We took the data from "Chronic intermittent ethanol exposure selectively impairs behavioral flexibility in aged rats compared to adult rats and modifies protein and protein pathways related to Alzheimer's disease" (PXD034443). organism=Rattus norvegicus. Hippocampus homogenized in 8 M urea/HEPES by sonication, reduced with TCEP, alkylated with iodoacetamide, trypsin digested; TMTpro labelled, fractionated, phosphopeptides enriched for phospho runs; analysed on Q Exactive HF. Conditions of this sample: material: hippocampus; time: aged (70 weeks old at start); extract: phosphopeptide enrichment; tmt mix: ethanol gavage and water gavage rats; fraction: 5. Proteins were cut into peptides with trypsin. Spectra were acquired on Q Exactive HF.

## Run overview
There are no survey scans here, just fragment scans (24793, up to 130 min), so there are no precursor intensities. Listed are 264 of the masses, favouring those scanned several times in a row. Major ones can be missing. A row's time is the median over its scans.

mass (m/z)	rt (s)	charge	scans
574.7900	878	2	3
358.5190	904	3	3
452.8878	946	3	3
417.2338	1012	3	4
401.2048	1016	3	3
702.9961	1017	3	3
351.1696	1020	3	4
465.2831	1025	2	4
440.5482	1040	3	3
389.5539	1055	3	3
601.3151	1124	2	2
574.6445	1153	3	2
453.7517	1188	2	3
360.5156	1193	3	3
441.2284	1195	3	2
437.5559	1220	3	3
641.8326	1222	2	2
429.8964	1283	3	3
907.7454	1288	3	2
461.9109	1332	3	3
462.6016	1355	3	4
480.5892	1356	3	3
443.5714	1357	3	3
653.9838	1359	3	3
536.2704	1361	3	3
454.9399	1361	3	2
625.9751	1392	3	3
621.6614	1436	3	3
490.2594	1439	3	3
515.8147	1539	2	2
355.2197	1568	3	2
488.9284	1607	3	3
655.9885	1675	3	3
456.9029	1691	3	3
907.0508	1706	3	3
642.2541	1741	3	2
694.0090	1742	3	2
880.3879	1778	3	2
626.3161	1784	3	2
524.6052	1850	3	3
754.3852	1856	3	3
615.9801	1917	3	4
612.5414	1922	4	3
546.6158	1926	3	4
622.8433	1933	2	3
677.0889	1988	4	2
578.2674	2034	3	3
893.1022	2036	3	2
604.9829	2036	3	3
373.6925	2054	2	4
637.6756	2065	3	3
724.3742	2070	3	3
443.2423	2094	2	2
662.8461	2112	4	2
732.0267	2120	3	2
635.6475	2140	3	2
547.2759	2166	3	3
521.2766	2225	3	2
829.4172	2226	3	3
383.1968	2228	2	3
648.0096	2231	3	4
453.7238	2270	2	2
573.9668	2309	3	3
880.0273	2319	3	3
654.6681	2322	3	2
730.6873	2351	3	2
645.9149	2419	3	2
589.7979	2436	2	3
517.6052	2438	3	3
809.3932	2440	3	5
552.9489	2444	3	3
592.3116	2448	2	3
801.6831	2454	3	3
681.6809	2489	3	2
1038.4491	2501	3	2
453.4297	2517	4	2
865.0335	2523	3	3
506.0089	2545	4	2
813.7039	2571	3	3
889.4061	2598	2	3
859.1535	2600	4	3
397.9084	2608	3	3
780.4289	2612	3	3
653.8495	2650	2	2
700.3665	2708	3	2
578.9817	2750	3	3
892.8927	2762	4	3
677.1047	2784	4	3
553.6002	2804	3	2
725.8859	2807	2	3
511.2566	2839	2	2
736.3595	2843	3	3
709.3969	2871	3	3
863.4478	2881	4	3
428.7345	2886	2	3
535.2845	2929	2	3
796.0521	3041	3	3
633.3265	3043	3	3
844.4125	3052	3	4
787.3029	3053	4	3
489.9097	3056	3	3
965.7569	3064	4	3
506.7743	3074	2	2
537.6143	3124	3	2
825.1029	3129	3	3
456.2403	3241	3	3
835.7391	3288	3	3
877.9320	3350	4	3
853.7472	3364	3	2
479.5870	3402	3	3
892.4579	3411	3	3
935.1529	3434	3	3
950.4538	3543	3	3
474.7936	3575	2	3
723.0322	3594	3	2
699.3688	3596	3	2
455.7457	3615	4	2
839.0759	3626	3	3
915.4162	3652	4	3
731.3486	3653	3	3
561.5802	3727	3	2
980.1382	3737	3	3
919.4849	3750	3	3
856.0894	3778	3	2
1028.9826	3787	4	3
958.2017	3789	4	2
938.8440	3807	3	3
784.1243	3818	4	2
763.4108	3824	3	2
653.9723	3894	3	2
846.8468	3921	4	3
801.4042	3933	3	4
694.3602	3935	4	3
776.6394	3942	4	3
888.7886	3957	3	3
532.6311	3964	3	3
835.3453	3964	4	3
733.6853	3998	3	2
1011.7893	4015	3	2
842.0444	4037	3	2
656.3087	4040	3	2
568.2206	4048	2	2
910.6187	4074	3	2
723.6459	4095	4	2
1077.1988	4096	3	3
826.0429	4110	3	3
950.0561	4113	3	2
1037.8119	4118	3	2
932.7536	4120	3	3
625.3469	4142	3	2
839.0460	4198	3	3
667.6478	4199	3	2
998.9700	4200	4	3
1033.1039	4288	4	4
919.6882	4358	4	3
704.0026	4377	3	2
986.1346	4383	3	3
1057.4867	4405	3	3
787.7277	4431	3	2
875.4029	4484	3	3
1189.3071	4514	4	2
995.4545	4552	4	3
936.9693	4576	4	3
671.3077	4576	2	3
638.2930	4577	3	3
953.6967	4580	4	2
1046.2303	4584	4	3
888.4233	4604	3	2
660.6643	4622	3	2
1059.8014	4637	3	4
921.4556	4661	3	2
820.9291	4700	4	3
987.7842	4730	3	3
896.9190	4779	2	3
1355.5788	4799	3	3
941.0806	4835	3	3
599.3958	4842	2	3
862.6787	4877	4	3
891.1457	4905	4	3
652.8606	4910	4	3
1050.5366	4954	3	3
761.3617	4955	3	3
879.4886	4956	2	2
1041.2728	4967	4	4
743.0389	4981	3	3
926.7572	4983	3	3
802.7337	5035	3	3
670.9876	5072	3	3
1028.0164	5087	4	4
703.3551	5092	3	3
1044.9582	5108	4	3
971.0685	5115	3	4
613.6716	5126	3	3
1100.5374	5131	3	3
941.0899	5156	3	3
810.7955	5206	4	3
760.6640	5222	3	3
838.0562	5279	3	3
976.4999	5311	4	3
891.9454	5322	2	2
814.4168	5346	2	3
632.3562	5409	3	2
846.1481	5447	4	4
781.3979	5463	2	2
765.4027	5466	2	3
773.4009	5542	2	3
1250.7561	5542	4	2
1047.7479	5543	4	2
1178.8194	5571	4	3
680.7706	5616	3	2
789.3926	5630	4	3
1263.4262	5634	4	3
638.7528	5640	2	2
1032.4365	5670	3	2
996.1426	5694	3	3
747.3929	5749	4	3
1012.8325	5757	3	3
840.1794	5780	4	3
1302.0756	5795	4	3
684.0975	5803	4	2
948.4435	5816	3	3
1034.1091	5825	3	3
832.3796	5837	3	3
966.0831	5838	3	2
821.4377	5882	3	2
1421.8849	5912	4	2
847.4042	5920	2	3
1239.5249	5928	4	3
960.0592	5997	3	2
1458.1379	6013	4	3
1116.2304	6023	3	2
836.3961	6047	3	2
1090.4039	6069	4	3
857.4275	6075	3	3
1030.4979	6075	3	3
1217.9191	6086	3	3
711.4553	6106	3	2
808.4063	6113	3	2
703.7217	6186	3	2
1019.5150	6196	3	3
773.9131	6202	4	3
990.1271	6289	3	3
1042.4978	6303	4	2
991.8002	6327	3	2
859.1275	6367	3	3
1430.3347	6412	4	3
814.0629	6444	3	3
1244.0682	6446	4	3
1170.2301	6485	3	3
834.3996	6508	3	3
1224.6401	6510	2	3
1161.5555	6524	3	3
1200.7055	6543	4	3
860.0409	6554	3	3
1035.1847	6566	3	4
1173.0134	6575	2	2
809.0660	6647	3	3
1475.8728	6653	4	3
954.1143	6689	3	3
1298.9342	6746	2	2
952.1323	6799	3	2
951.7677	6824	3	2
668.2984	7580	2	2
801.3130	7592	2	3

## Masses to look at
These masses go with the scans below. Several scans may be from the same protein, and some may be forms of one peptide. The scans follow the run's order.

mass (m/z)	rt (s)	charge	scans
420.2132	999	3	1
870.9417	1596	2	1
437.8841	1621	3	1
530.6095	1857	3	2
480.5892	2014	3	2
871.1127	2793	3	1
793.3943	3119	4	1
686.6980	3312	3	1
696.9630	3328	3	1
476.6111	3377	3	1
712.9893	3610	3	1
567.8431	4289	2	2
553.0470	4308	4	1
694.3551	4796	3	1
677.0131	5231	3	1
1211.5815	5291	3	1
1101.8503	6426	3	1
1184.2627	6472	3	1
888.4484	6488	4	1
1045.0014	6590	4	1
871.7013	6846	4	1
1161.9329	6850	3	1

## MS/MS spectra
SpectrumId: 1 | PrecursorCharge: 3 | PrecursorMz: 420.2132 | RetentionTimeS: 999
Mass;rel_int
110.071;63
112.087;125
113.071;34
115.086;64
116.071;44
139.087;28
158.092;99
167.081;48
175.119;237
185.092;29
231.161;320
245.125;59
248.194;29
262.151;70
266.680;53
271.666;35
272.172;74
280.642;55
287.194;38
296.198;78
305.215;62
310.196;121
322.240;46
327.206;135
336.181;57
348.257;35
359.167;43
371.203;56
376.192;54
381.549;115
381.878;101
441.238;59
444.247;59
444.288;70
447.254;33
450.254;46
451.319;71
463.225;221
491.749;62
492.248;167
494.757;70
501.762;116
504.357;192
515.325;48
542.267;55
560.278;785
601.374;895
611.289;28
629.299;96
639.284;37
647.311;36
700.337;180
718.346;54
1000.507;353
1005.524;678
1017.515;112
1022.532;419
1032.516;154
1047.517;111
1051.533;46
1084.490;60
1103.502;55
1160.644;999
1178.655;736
Interpreted peaks: y1 at 175.12; y2 at 262.15; y3 at 376.19; y4 at 463.23; y5 at 560.28; y5++ at 280.64; b1++ at 231.16; b2++ at 266.68; y1-NH3 at 158.09; y2-NH3 at 245.13; y3-NH3 at 359.17; y5-H2O at 542.27; y6-H3PO4 at 629.30; y7-H3PO4 at 700.34; b2-NH3 at 515.33; b3-H3PO4 at 601.37; b6-H3PO4++ at 450.25; a2 at 504.36; imm(R-NH3) at 112.09; whole tag at 305.22
Potential peptides:
1) [+304.2071]-RAS[+79.9663]PSNSR | 0.99
From: Nuclear receptor coactivator 6 (Ncoa6, G3V8C9)

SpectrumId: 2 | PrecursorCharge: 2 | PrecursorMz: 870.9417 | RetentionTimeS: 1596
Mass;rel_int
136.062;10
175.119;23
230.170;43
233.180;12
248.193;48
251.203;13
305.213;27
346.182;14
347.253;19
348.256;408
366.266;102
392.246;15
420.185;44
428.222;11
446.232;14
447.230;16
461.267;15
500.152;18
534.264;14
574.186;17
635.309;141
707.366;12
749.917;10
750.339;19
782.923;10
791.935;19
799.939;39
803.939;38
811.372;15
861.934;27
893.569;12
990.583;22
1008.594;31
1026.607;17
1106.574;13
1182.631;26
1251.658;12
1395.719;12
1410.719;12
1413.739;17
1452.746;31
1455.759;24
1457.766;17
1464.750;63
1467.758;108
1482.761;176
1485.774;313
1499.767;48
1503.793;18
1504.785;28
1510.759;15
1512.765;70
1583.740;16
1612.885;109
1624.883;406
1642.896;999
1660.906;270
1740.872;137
Interpreted peaks: y1 at 175.12; y4 at 346.18; y5 at 447.23; y6 at 534.26; y7 at 635.31; y8 at 750.34; y9 at 1182.63; b1 at 392.25; b4 at 1106.57; y10-H3PO4 at 1251.66; b2-H3PO4 at 461.27; b3-H3PO4 at 893.57; b4-H3PO4 at 1008.59; prec-H2O++ at 861.93; prec at 1740.87; whole tag at 305.21
Potential peptides:
1) [+304.2071]-SS[+79.9663]K[+304.2071]DTSTGGGR | 0.90
From: Glutamate receptor ionotropic, NMDA 1 (Grin1, P35439)

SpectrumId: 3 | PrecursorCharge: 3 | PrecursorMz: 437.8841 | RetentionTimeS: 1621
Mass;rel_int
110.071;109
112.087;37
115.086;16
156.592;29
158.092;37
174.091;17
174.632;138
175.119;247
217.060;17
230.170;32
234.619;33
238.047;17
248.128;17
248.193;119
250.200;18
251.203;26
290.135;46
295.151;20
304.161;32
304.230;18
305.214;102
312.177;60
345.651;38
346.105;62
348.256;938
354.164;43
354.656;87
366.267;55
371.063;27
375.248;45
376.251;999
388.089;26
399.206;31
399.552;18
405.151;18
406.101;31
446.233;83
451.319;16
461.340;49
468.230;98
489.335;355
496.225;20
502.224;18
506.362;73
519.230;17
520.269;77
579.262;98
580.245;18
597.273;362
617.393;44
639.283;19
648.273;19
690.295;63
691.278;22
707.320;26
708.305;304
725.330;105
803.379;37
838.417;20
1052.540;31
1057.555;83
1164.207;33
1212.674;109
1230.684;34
Interpreted peaks: y1 at 175.12; y2 at 312.18; y2++ at 156.59; y3 at 399.21; b1 at 376.25; b2 at 489.34; b3 at 617.39; y1-NH3 at 158.09; y2-NH3 at 295.15; y4-H3PO4 at 468.23; y4-H3PO4++ at 234.62; y5-H3PO4 at 597.27; y6-H3PO4 at 725.33; y7-H3PO4 at 838.42; a1 at 348.26; a2 at 461.34; imm(H) at 110.07; imm(R-NH3) at 112.09; whole tag at 305.21
Potential peptides:
1) [+304.2071]-ALQES[+79.9663]SHR | 0.95
2) [+304.2071]-ALQESS[+79.9663]HR | 0.05
From: Synaptic vesicle 2-related protein (Svop, Q9Z2I7)

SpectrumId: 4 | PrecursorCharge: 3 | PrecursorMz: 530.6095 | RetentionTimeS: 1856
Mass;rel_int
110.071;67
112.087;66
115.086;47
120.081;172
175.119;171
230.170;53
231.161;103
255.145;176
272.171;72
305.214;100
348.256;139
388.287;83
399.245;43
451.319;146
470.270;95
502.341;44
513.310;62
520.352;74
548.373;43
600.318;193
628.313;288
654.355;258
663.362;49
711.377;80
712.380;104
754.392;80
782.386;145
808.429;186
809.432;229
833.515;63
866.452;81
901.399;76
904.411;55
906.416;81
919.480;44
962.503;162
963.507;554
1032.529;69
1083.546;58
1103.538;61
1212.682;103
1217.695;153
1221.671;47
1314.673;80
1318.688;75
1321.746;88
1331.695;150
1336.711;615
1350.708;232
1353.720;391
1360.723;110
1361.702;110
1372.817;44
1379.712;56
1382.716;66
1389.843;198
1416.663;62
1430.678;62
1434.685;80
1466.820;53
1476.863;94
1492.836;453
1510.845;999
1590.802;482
Interpreted peaks: y1 at 175.12; y2 at 272.17; y4 at 470.27; y6 at 654.36; y7 at 711.38; y8 at 808.43; y10 at 962.50; b1++ at 231.16; b2 at 628.31; b4 at 782.39; y2-NH3 at 255.15; a2 at 600.32; a4 at 754.39; imm(R-NH3) at 112.09; whole tag at 305.21
Potential peptides:
1) [+304.2071]-RS[+79.9663]PGPGPSPTPR | 0.99
From: Calmodulin regulated spectrin-associated protein family, member 3 (Camsap3, A0A8I6AHT4)

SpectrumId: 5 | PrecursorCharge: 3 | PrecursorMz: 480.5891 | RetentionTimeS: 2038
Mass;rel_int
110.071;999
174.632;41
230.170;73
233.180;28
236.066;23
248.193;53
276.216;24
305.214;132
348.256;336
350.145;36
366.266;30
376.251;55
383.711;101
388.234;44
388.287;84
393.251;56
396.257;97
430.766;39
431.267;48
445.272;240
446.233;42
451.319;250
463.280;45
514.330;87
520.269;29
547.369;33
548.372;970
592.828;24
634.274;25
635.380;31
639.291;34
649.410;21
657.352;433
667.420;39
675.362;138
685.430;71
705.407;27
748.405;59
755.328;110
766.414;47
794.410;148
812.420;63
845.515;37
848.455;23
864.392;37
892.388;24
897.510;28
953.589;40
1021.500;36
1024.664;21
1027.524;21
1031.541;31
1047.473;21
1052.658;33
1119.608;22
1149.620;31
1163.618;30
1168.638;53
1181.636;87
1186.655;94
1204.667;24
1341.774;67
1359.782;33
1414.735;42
Interpreted peaks: y1 at 451.32; y2 at 548.37; y3 at 685.43; y5 at 897.51; b1 at 376.25; b4 at 755.33; b5 at 892.39; y3-H2O at 667.42; y6-NH3 at 1047.47; b2-H3PO4 at 445.27; b4-H3PO4 at 657.35; b5-H3PO4 at 794.41; b6-H3PO4++ at 446.23; a1 at 348.26; a5 at 864.39; PDH internal at 350.15; imm(H) at 110.07; whole tag at 305.21
Potential peptides:
1) [+304.2071]-AS[+79.9663]PDHPK[+304.2071] | 0.99
From: FHF complex subunit HOOK interacting protein 2A (Fhip2a, D4A3I5)

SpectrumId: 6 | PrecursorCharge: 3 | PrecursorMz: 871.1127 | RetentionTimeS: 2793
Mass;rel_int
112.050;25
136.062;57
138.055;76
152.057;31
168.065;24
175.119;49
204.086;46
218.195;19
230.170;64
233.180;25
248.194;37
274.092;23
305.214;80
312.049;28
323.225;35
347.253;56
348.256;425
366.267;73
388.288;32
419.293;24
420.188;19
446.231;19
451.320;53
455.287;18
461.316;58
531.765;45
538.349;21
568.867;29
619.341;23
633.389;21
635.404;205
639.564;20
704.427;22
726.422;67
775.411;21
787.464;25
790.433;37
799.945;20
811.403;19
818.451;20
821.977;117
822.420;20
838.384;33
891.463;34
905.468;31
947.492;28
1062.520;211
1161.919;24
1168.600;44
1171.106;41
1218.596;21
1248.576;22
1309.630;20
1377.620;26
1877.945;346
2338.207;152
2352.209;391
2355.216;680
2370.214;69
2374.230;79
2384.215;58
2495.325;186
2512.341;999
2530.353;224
Interpreted peaks: y1 at 451.32; y2 at 538.35; y3 at 635.40; y8++ at 775.41; b1 at 461.32; b4 at 818.45; b5 at 947.49; b6 at 1062.52; b6++ at 531.77; b8 at 1248.58; b9 at 1377.62; b10++ at 905.47; y4-H3PO4 at 704.43; y5-H3PO4++ at 568.87; y6-H3PO4++ at 633.39; y8-H3PO4++ at 726.42; whole tag at 305.21
Potential peptides:
1) [+304.2071]-RPMEEDGEEK[+304.2071]S[+79.9663]PSK[+304.2071] | 0.99
From: Interleukin enhancer-binding factor 3 (Ilf3, Q9JIL3)

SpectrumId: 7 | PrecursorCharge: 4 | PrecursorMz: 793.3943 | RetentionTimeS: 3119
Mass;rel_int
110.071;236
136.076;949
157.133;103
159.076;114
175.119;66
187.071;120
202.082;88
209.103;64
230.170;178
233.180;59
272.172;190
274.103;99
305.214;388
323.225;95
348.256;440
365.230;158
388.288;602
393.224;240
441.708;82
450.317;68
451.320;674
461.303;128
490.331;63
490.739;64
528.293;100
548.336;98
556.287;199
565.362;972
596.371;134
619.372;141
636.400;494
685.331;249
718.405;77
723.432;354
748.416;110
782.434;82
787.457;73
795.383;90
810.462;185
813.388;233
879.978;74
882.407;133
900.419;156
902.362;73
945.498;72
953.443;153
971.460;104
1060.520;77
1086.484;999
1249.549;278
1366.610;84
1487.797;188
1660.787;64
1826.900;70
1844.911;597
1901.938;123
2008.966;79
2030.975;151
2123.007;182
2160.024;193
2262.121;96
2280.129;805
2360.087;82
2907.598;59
Interpreted peaks: y1 at 451.32; y2 at 565.36; y3 at 636.40; y4 at 723.43; y5 at 810.46; y11++ at 879.98; b4 at 393.22; b5 at 556.29; b6 at 685.33; b7 at 813.39; b8 at 900.42; b9 at 971.46; b10 at 1086.48; b11 at 1249.55; b13 at 1844.91; b14 at 1901.94; b15 at 2030.98; b16 at 2160.02; y2-NH3 at 548.34; y3-NH3 at 619.37; b7-H2O at 795.38; b8-H2O at 882.41; b8-H2O++ at 441.71; b9-H2O at 953.44; b13-H2O at 1826.90; a2 at 157.13; a4 at 365.23; a5 at 528.29; SA internal at 159.08; AD internal at 187.07; SN internal at 202.08; AH internal at 209.10; SAD internal at 274.10; K[+304.2071]G internal at 490.33; YK[+304.2071] internal at 596.37; K[+304.2071]GEE internal at 748.42; YK[+304.2071]GE internal at 782.43; imm(H) at 110.07; imm(Y) at 136.08; whole tag at 305.21
Potential peptides:
1) AIAHYEQSADYYK[+304.2071]GEESNSSANK[+304.2071] | 0.99
From: Alpha-soluble NSF attachment protein (Napa, P54921)

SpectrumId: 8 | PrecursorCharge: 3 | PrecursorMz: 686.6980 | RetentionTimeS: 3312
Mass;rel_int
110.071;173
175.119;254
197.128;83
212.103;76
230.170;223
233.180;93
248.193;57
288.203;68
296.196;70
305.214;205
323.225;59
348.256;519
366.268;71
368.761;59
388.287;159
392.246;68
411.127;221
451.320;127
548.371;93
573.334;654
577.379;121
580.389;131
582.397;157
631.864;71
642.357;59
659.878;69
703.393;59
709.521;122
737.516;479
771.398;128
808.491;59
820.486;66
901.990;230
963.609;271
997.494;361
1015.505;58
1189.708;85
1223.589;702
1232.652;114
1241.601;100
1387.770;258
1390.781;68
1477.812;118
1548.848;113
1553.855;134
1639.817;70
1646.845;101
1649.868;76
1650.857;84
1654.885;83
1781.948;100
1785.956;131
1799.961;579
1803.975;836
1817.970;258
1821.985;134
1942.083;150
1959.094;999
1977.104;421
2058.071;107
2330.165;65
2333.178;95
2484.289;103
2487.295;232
Interpreted peaks: y1 at 175.12; y2 at 288.20; y5 at 573.33; b1 at 737.52; b3 at 963.61; b5 at 1189.71; b6++ at 659.88; y6-H3PO4 at 642.36; y7-H3PO4 at 771.40; y9-H3PO4 at 997.49; y11-H3PO4 at 1223.59; b7-H3PO4 at 1387.77; a1 at 709.52; prec at 2058.07; whole tag at 305.21
Potential peptides:
1) [+304.2071]-K[+304.2071]PEPEES[+79.9663]PSTIR | 0.98
From: Zinc finger CCHC domain-containing protein 7 (Zcchc7, B1WC15)

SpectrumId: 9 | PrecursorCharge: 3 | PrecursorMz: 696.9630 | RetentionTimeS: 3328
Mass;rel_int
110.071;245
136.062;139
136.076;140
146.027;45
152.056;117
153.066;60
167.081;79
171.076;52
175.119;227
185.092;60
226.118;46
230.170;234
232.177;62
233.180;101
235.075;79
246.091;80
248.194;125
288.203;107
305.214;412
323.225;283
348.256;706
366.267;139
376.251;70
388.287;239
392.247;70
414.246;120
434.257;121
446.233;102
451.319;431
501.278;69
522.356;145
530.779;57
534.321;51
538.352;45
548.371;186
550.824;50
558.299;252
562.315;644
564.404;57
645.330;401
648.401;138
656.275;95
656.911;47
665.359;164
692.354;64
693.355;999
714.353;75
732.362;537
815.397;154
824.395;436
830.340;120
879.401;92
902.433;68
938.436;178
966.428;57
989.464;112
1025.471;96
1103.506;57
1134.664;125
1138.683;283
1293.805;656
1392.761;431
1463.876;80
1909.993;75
Interpreted peaks: y1 at 175.12; y2 at 288.20; y6 at 656.28; y8 at 830.34; b1 at 434.26; b2 at 562.32; b3 at 693.36; b4 at 824.40; b5 at 938.44; b6 at 1025.47; y4-H3PO4 at 414.25; y5-H3PO4 at 501.28; y6-H3PO4 at 558.30; y7-H3PO4 at 645.33; y8-H3PO4 at 732.36; y9-H3PO4 at 879.40; y10-H3PO4 at 966.43; a2 at 534.32; a3 at 665.36; SM[+15.9949] internal at 235.08; MN internal at 246.09; whole tag at 305.21
Potential peptides:
1) [+304.2071]-EQMMNSSM[+15.9949]SSGSGS[+79.9663]LR | 0.85
2) [+304.2071]-EQMMNSSM[+15.9949]SSGS[+79.9663]GSLR | 0.10
From: Disks large homolog 3 (Dlg3, Q62936)

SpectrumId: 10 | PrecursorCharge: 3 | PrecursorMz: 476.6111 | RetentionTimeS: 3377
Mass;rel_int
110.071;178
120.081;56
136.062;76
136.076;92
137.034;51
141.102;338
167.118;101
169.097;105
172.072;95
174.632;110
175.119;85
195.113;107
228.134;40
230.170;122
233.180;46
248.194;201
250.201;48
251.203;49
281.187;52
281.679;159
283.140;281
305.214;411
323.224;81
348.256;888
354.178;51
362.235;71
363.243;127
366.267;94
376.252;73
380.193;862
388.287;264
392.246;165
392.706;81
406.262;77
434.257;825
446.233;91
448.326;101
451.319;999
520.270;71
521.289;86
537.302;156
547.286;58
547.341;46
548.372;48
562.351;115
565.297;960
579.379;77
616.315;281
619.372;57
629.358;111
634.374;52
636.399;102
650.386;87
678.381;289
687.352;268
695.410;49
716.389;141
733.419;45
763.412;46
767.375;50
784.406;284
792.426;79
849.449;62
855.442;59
Interpreted peaks: y1 at 451.32; y2 at 579.38; y3 at 636.40; b1 at 434.26; b2 at 565.30; b3 at 678.38; b4 at 792.43; b5 at 849.45; y2-NH3 at 562.35; y2-NH3++ at 281.68; y3-NH3 at 619.37; y4-NH3 at 733.42; b2-H2O at 547.29; a1 at 406.26; a2 at 537.30; a3 at 650.39; whole tag at 305.21
Potential peptides:
1) [+304.2071]-EMLNGQK[+304.2071] | 0.99
From: Glycerol-3-phosphate dehydrogenase [NAD(+)], cytoplasmic (Gpd1, O35077)

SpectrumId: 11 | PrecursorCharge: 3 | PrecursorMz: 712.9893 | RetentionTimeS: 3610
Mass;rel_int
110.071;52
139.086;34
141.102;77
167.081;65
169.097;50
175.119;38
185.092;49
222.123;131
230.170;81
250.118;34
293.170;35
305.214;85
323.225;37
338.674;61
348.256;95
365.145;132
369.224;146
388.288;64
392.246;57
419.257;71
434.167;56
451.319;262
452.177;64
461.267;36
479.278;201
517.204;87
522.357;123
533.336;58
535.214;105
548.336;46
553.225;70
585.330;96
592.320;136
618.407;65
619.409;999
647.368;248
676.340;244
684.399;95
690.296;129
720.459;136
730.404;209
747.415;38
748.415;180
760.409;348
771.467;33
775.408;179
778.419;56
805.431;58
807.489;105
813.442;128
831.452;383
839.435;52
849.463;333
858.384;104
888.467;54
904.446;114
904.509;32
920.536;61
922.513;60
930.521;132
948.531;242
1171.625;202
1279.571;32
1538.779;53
Interpreted peaks: y1 at 175.12; y3 at 369.22; y6 at 690.30; y8 at 858.38; b2 at 419.26; b4 at 676.34; b5 at 775.41; b6 at 904.45; b10 at 1279.57; y6-H3PO4 at 592.32; y8-H3PO4 at 760.41; y9-H3PO4 at 831.45; y10-H3PO4 at 888.47; a5 at 747.42; whole tag at 305.21
Potential peptides:
1) [+304.2071]-GGPC[+57.0215]VESC[+57.0215]GAPAPGS[+79.9663]PPR | 0.99
From: Calcium/calmodulin-dependent protein kinase kinase 2 (Camkk2, O88831)

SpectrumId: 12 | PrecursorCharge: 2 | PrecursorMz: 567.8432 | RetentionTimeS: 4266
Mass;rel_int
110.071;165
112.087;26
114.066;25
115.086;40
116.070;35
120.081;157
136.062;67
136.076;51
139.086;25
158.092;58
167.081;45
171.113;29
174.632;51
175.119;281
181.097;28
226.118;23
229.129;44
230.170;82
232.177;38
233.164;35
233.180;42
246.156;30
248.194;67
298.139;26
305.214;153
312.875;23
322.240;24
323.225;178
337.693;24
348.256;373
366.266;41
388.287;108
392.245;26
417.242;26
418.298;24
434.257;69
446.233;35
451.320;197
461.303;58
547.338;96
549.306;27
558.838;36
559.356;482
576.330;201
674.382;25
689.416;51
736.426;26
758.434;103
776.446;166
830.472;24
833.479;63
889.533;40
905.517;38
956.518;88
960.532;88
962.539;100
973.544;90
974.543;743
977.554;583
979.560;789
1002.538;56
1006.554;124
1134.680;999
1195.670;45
Interpreted peaks: y1 at 175.12; y2 at 246.16; y5 at 559.36; y6 at 674.38; y6++ at 337.69; b2 at 461.30; b3 at 576.33; b4 at 689.42; b5 at 776.45; b6 at 889.53; y1-NH3 at 158.09; y2-NH3 at 229.13; b5-H2O at 758.43; prec-H2O++ at 558.84; prec at 1134.68; imm(R-NH3) at 112.09; whole tag at 305.21
Potential peptides:
1) [+304.2071]-GVDLSLAR | 0.99
From: Calcium/calmodulin-dependent protein kinase kinase 2 (Camkk2, O88831)

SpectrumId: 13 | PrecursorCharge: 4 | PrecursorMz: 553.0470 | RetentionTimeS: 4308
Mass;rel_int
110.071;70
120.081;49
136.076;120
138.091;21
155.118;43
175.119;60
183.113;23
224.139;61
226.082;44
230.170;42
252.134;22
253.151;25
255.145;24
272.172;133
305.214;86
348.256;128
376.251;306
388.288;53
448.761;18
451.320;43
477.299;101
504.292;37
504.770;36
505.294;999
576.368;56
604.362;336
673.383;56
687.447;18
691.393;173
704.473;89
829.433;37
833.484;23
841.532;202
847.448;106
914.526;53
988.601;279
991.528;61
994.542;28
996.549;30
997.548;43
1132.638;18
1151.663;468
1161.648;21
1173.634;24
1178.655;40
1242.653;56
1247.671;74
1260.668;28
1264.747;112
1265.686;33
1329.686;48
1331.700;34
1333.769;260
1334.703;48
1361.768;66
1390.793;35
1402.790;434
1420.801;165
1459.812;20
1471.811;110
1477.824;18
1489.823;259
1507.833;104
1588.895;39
Interpreted peaks: y1 at 175.12; y2 at 272.17; y3 at 704.47; y4 at 841.53; y5 at 988.60; y6 at 1151.66; y7 at 1264.75; b1 at 376.25; b2 at 505.29; b3 at 604.36; b4 at 691.39; y2-NH3 at 255.15; y3-NH3 at 687.45; y8-H3PO4 at 1333.77; y9-H3PO4 at 1420.80; y10-H3PO4 at 1507.83; b4-H2O at 673.38; b6-H3PO4 at 847.45; a1 at 348.26; a2 at 477.30; a3 at 576.37; imm(H) at 110.07; imm(F) at 120.08; imm(Y) at 136.08; whole tag at 305.21
Potential peptides:
1) [+304.2071]-AEVSSS[+79.9663]IYFHK[+304.2071]PR | 0.90
2) [+304.2071]-AEVSS[+79.9663]SIYFHK[+304.2071]PR | 0.10
From: G-protein coupled receptor 37-like 1 (Gpr37l1, Q9QYC5)

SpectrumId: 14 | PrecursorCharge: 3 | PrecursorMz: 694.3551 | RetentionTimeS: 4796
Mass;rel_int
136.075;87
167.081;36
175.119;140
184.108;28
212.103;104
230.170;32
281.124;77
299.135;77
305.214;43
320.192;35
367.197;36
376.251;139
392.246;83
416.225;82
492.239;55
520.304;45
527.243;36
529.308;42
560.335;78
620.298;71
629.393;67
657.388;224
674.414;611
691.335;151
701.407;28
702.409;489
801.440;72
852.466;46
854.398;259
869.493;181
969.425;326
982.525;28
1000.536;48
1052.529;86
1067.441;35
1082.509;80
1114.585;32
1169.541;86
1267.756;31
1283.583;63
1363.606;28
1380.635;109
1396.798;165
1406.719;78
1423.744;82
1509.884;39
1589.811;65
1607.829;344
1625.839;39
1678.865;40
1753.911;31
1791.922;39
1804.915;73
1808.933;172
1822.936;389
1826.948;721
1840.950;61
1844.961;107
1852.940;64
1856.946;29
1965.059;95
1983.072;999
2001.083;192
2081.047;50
Interpreted peaks: y1 at 175.12; y4 at 416.23; y5 at 529.31; y8 at 869.49; b1 at 376.25; b3 at 560.34; b4 at 657.39; b6 at 801.44; y8-NH3 at 852.47; y14-H3PO4 at 1423.74; y16-H3PO4 at 1607.83; b9-H3PO4 at 1114.59; a4 at 629.39; prec at 2081.05; whole tag at 305.21
Potential peptides:
1) [+304.2071]-APSPSGLMS[+79.9663]PSRLPGSR | 0.98
From: Calmodulin regulated spectrin-associated protein family, member 3 (Camsap3, A0A8I6AHT4)

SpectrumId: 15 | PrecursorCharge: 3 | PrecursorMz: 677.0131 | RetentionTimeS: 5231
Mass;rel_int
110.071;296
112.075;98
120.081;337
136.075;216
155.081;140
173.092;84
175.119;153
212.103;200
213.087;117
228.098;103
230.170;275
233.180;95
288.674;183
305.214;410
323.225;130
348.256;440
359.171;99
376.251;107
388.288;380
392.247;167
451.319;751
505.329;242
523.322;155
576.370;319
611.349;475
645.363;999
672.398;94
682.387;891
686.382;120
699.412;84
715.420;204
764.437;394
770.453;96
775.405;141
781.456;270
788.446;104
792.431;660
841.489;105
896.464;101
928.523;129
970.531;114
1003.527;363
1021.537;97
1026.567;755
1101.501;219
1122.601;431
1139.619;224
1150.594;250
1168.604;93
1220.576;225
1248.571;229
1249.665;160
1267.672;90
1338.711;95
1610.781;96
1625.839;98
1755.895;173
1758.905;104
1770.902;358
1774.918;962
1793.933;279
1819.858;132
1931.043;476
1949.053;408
Interpreted peaks: y1 at 451.32; y2 at 611.35; y3 at 682.39; y4 at 781.46; y5 at 928.52; y7 at 1139.62; b2++ at 288.67; b6 at 1101.50; b7 at 1248.57; y7-NH3 at 1122.60; b3-H3PO4 at 645.36; b4-H3PO4 at 792.43; b6-H3PO4 at 1003.53; b7-H3PO4 at 1150.59; b8-H3PO4 at 1249.67; a7 at 1220.58; PN internal at 212.10; FPN internal at 359.17; imm(F) at 120.08; whole tag at 305.21
Potential peptides:
1) [+304.2071]-RDS[+79.9663]FPNFVAC[+57.0215]K[+304.2071] | 0.99
From: NADH dehydrogenase [ubiquinone] 1 beta subcomplex subunit 7 (Ndufb7, D3ZLT1)

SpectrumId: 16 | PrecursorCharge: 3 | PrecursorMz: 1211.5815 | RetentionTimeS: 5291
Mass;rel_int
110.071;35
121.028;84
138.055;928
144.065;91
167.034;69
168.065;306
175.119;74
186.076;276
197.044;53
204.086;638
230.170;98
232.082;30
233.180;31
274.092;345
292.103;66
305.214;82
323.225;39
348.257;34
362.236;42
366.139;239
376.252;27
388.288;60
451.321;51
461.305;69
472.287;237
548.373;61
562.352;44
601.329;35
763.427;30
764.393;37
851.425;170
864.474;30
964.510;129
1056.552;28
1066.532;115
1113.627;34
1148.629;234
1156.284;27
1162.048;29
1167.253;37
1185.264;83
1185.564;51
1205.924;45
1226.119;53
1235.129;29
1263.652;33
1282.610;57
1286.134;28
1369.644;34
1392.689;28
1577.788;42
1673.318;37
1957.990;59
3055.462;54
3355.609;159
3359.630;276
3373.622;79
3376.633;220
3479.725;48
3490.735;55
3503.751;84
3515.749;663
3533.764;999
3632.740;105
Interpreted peaks: y1 at 175.12; y4 at 472.29; y5 at 601.33; y6 at 764.39; y7 at 851.43; y8 at 964.51; y10 at 1148.63; y11 at 1263.65; y12 at 1392.69; y14 at 1577.79; b1 at 362.24; b2 at 461.31; b3 at 562.35; b5 at 763.43; b6 at 864.47; b8 at 1066.53; b10 at 1282.61; b11 at 1369.64; y20-H3PO4++ at 1235.13; b14-H3PO4 at 1957.99; b20-H3PO4++ at 1286.13; prec at 3632.74; whole tag at 305.21
Potential peptides:
1) [+304.2071]-GVTSNTSDSESS[+79.9663]SK[+304.2071]GQEDAILSYEPVTR | 0.50
2) [+304.2071]-GVTSNTSDSESSS[+79.9663]K[+304.2071]GQEDAILSYEPVTR | 0.45
From: Disks large homolog 3 (Dlg3, Q62936)

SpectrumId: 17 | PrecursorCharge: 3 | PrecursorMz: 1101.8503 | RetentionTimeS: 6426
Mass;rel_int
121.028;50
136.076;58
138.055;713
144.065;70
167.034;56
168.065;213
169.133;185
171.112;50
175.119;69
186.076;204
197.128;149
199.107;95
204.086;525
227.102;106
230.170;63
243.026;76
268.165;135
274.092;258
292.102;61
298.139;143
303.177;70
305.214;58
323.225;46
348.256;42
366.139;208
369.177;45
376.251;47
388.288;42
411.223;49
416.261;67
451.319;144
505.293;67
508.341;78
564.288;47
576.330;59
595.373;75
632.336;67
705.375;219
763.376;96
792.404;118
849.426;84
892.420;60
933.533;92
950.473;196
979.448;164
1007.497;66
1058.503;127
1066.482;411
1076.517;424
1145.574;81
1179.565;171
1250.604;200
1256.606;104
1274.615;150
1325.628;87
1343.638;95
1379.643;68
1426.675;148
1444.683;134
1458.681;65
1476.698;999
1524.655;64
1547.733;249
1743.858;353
Interpreted peaks: y1 at 175.12; y3 at 303.18; y4 at 416.26; y6 at 632.34; y7 at 763.38; y8 at 892.42; y9 at 979.45; y10 at 1066.48; y11 at 1179.57; y12 at 1250.60; y13 at 1379.64; y14 at 1476.70; y15 at 1547.73; y17 at 1743.86; b1 at 376.25; b2 at 505.29; b3 at 576.33; b4 at 705.38; b5 at 792.40; b6 at 849.43; b7 at 950.47; b8 at 1007.50; y14-H2O at 1458.68; b9-H3PO4 at 1076.52; b11-H3PO4 at 1274.62; a1 at 348.26; PV-CO internal at 169.13; VA internal at 171.11; PV internal at 197.13; PT internal at 199.11; PE internal at 227.10; PVA internal at 268.17; APE internal at 298.14; APEA internal at 369.18; PEAL internal at 411.22; whole tag at 305.21
Potential peptides:
1) [+304.2071]-AEAESGTGS[+79.9663]PTSTPVAPEALSSEMSELGAR | 0.90
From: Calmodulin regulated spectrin-associated protein family, member 3 (Camsap3, A0A8I6AHT4)

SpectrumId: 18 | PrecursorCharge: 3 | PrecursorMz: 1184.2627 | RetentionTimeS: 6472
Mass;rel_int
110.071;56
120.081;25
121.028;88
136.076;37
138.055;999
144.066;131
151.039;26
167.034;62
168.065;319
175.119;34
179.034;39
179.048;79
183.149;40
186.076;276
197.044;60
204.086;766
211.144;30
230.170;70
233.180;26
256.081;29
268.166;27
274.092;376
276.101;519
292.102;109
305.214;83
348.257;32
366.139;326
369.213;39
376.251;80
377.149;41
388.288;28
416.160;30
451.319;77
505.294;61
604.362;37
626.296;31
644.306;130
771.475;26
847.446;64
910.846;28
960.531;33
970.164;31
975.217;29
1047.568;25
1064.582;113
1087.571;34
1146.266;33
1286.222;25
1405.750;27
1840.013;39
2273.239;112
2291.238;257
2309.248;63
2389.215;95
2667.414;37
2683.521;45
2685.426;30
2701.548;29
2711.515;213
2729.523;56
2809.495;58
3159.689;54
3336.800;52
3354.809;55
Compared with scan 13, this peptide measures about 1341.61 Da heavier. Recurring here: that scan's b1, b2 and b3.
Interpreted peaks: y1 at 179.05; y2 at 276.10; y3 at 377.15; y6 at 644.31; y10 at 1064.58; b1 at 376.25; b2 at 505.29; b3 at 604.36; y4-H2O at 416.16; y6-H2O at 626.30; b6-H3PO4 at 847.45; b7-H3PO4 at 960.53; b11-H3PO4 at 1840.01; b13-NH3++ at 1087.57; b15-H3PO4 at 2389.22; b19-H3PO4 at 2809.50; a1 at 348.26; PLG internal at 268.17; PLGT internal at 369.21; imm(H) at 110.07; imm(F) at 120.08; imm(Y) at 136.08; whole tag at 305.21
Potential peptides:
1) [+304.2071]-AEVS[+79.9663]SSIYFHK[+304.2071]PRES[+79.9663]PPLLPLGTPC[+57.0215] | 0.50
2) [+304.2071]-AEVSS[+79.9663]SIYFHK[+304.2071]PRES[+79.9663]PPLLPLGTPC[+57.0215] | 0.20
3) [+304.2071]-AEVSSS[+79.9663]IYFHK[+304.2071]PRES[+79.9663]PPLLPLGTPC[+57.0215] | 0.15
From: G-protein coupled receptor 37-like 1 (Gpr37l1, Q9QYC5)

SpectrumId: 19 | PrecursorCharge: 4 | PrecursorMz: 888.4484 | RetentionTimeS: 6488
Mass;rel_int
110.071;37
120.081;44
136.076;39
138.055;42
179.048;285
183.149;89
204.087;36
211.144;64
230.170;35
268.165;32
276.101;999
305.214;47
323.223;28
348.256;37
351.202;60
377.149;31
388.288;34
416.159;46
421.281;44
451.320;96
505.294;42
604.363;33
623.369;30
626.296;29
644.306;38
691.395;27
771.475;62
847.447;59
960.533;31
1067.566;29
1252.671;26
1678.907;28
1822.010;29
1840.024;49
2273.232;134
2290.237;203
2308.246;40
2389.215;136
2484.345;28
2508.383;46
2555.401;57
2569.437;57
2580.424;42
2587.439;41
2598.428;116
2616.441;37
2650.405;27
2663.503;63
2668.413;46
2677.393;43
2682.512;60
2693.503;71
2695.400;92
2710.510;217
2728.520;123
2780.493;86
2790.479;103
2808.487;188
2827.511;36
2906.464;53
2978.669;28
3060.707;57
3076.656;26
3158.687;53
Interpreted peaks: y1 at 179.05; y2 at 276.10; y3 at 377.15; y6 at 644.31; b2 at 505.29; b3 at 604.36; b4 at 691.40; y4-H2O at 416.16; y6-H2O at 626.30; y19-H3PO4 at 2508.38; b6-H3PO4 at 847.45; b7-H3PO4 at 960.53; b11-H3PO4 at 1840.02; b15-H3PO4 at 2389.22; b22-H3PO4 at 3076.66; a1 at 348.26; PL-CO internal at 183.15; PL internal at 211.14; PLG internal at 268.17; PPLL internal at 421.28; imm(H) at 110.07; imm(F) at 120.08; imm(Y) at 136.08; whole tag at 305.21
Potential peptides:
1) [+304.2071]-AEVSS[+79.9663]SIYFHK[+304.2071]PRES[+79.9663]PPLLPLGTPC[+57.0215] | 0.45
2) [+304.2071]-AEVSSS[+79.9663]IYFHK[+304.2071]PRES[+79.9663]PPLLPLGTPC[+57.0215] | 0.40
From: G-protein coupled receptor 37-like 1 (Gpr37l1, Q9QYC5)

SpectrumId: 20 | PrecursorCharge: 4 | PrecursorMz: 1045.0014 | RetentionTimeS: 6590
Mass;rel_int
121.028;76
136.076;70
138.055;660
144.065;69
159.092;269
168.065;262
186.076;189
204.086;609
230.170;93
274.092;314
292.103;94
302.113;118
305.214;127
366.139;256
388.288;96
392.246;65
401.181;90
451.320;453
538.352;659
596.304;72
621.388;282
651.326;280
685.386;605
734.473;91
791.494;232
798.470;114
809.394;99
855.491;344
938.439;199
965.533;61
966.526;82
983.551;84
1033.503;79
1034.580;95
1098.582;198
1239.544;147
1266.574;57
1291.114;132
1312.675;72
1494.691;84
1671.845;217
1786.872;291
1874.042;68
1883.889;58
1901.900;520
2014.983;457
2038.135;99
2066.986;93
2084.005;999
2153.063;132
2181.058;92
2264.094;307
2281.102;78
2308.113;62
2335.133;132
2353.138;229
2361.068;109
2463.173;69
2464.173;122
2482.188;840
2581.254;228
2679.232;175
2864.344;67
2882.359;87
Interpreted peaks: y1 at 451.32; y2 at 538.35; y3 at 685.39; y4 at 798.47; y5 at 855.49; y6 at 983.55; y7 at 1098.58; y9 at 1312.68; b1 at 392.25; b4 at 651.33; b6 at 809.39; b7 at 938.44; b9 at 1239.54; b10 at 1671.85; b11 at 1786.87; b12 at 1901.90; b13 at 2014.98; b19 at 2679.23; y3-CH4SO at 621.39; y4-CH4SO at 734.47; y5-CH4SO at 791.49; y6-H2O at 965.53; y6-NH3 at 966.53; y7-CH4SO at 1034.58; b12-H2O at 1883.89; b14-H3PO4 at 2084.01; b15-H3PO4 at 2181.06; b17-H3PO4 at 2353.14; b18-H3PO4 at 2482.19; b19-H3PO4 at 2581.25; b21-H3PO4 at 2882.36; WD internal at 302.11; VWD internal at 401.18; imm(W) at 159.09; whole tag at 305.21
Potential peptides:
1) [+304.2071]-SSGDGTEWDK[+304.2071]DDLS[+79.9663]PTAEVWDVDQGLM[+15.9949]SK[+304.2071] | 0.90
2) [+304.2071]-SSGDGTEWDK[+304.2071]DDLSPT[+79.9663]AEVWDVDQGLM[+15.9949]SK[+304.2071] | 0.10
From: Striatin-3 (Strn3, P58405)

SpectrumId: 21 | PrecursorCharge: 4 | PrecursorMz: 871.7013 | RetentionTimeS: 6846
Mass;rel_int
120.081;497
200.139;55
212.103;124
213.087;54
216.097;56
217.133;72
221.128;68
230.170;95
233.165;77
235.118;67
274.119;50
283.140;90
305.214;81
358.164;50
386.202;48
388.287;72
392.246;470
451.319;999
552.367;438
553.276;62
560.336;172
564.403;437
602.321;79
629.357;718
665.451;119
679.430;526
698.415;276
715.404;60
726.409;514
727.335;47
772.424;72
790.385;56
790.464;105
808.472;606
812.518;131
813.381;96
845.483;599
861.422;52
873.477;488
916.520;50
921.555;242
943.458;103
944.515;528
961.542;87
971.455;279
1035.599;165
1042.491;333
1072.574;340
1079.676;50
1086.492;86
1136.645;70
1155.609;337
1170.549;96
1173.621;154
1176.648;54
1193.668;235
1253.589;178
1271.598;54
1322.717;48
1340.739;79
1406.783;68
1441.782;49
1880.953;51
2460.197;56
Interpreted peaks: y1 at 451.32; y2 at 552.37; y3 at 665.45; y4 at 812.52; y7 at 1079.68; y10 at 1406.78; b5 at 813.38; b4-H3PO4 at 602.32; b5-H3PO4 at 715.40; b6-H3PO4 at 772.42; b8-H2O at 1086.49; b10-NH3 at 1271.60; b17-H3PO4 at 1880.95; imm(F) at 120.08; whole tag at 305.21
Potential peptides:
1) [+304.2071]-GNS[+79.9663]GLGFSIAGGIDNPHVPDDPGIFITK[+304.2071] | 0.90
From: Disks large homolog 3 (Dlg3, Q62936)

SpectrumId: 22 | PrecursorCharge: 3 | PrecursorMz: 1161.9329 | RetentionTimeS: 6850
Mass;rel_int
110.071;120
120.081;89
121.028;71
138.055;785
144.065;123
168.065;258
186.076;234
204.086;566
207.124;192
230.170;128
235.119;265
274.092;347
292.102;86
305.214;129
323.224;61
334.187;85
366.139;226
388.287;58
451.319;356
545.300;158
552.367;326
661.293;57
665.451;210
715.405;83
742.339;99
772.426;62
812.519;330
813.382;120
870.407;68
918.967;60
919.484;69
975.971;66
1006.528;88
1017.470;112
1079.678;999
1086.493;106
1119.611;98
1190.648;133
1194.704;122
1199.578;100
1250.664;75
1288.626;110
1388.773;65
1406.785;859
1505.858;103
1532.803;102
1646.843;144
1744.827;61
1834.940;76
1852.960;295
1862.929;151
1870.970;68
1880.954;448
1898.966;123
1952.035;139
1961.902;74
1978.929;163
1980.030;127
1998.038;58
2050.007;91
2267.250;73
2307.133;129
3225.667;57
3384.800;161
Same neutral mass as scan 21, in a different charge state and at about the same time. Recurring here: scan 21's b5, y1, y2, y3, y4, y7 and y10.
Interpreted peaks: y1 at 451.32; y2 at 552.37; y3 at 665.45; y4 at 812.52; y7 at 1079.68; y8 at 1194.70; y10 at 1406.79; y11 at 1505.86; y20++ at 1190.65; b5 at 813.38; b6 at 870.41; b7 at 1017.47; b10 at 1288.63; b15 at 1744.83; b17 at 1978.93; y10-H2O at 1388.77; b3-H3PO4 at 545.30; b5-H3PO4 at 715.41; b6-H3PO4 at 772.43; b8-H3PO4 at 1006.53; b8-H2O at 1086.49; b9-H3PO4 at 1119.61; b9-H2O at 1199.58; b14-H3PO4 at 1532.80; b15-H3PO4 at 1646.84; b17-H3PO4 at 1880.95; b17-NH3 at 1961.90; b18-H3PO4 at 1980.03; b21-H3PO4 at 2307.13; PH-CO internal at 207.12; PH internal at 235.12; PHV internal at 334.19; PHVPDD internal at 661.29; imm(H) at 110.07; imm(F) at 120.08; whole tag at 305.21
Potential peptides:
1) [+304.2071]-GNS[+79.9663]GLGFSIAGGIDNPHVPDDPGIFITK[+304.2071] | 0.99
From: Disks large homolog 3 (Dlg3, Q62936)

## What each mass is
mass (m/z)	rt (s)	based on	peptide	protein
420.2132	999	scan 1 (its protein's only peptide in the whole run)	[+304.2071]-RAS[+79.9663]PSNSR	Ncoa6 (rests on one peptide)
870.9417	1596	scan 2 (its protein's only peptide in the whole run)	[+304.2071]-SS[+79.9663]K[+304.2071]DTSTGGGR	Grin1 (rests on one peptide)
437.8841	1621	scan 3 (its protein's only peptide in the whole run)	[+304.2071]-ALQES[+79.9663]SHR (site uncertain)	Svop (rests on one peptide)
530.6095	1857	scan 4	[+304.2071]-RS[+79.9663]PGPGPSPTPR	Camsap3
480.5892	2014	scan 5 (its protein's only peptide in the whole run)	[+304.2071]-AS[+79.9663]PDHPK[+304.2071]	Fhip2a (rests on one peptide)
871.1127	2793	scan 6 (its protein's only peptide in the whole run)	[+304.2071]-RPMEEDGEEK[+304.2071]S[+79.9663]PSK[+304.2071]	Ilf3 (rests on one peptide)
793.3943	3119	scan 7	AIAHYEQSADYYK[+304.2071]GEESNSSANK[+304.2071]	Napa
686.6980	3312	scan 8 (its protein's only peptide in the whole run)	[+304.2071]-K[+304.2071]PEPEES[+79.9663]PSTIR	Zcchc7 (rests on one peptide)
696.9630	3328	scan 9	[+304.2071]-EQMMNSSM[+15.9949]SSGSGS[+79.9663]LR (site uncertain)	Dlg3
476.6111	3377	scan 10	[+304.2071]-EMLNGQK[+304.2071]	Gpd1
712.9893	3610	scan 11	[+304.2071]-GGPC[+57.0215]VESC[+57.0215]GAPAPGS[+79.9663]PPR	Camkk2
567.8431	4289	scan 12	[+304.2071]-GVDLSLAR	Camkk2
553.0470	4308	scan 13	[+304.2071]-AEVSSS[+79.9663]IYFHK[+304.2071]PR (site uncertain)	Gpr37l1
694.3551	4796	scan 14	[+304.2071]-APSPSGLMS[+79.9663]PSRLPGSR	Camsap3
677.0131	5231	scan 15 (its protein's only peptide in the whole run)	[+304.2071]-RDS[+79.9663]FPNFVAC[+57.0215]K[+304.2071]	Ndufb7 (rests on one peptide)
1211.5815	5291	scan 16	[+304.2071]-GVTSNTSDSESS[+79.9663]SK[+304.2071]GQEDAILSYEPVTR (site uncertain)	Dlg3
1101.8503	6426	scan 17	[+304.2071]-AEAESGTGS[+79.9663]PTSTPVAPEALSSEMSELGAR	Camsap3
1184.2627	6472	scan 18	[+304.2071]-AEVS[+79.9663]SSIYFHK[+304.2071]PRES[+79.9663]PPLLPLGTPC[+57.0215] (site uncertain)	Gpr37l1
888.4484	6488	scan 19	[+304.2071]-AEVSS[+79.9663]SIYFHK[+304.2071]PRES[+79.9663]PPLLPLGTPC[+57.0215] (site uncertain)	Gpr37l1
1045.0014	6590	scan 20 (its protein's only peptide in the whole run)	[+304.2071]-SSGDGTEWDK[+304.2071]DDLS[+79.9663]PTAEVWDVDQGLM[+15.9949]SK[+304.2071] (site uncertain)	Strn3 (rests on one peptide)
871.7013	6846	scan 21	[+304.2071]-GNS[+79.9663]GLGFSIAGGIDNPHVPDDPGIFITK[+304.2071]	Dlg3
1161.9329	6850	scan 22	[+304.2071]-GNS[+79.9663]GLGFSIAGGIDNPHVPDDPGIFITK[+304.2071]	Dlg3

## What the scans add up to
- Scans 4, 14 and 17: 3 peptides of Calmodulin regulated spectrin-associated protein family, member 3 (Camsap3, A0A8I6AHT4). These scans cover residues 607-636, 795-806 and 1104-1120 of its 1281 residues.
- Scans 9, 16, 21 and 22: 3 peptides of Disks large homolog 3 (Dlg3, Q62936). These scans cover residues 155-182, 500-515 and 626-653 of its 849 residues.
- Scans 11 and 12: 2 peptides of Calcium/calmodulin-dependent protein kinase kinase 2 (Camkk2, O88831). These scans cover residues 62-69 and 557-574 of its 587 residues.
- Scans 13, 18 and 19: 2 peptides of G-protein coupled receptor 37-like 1 (Gpr37l1, Q9QYC5). These scans cover residues 457-481 of its 481 residues.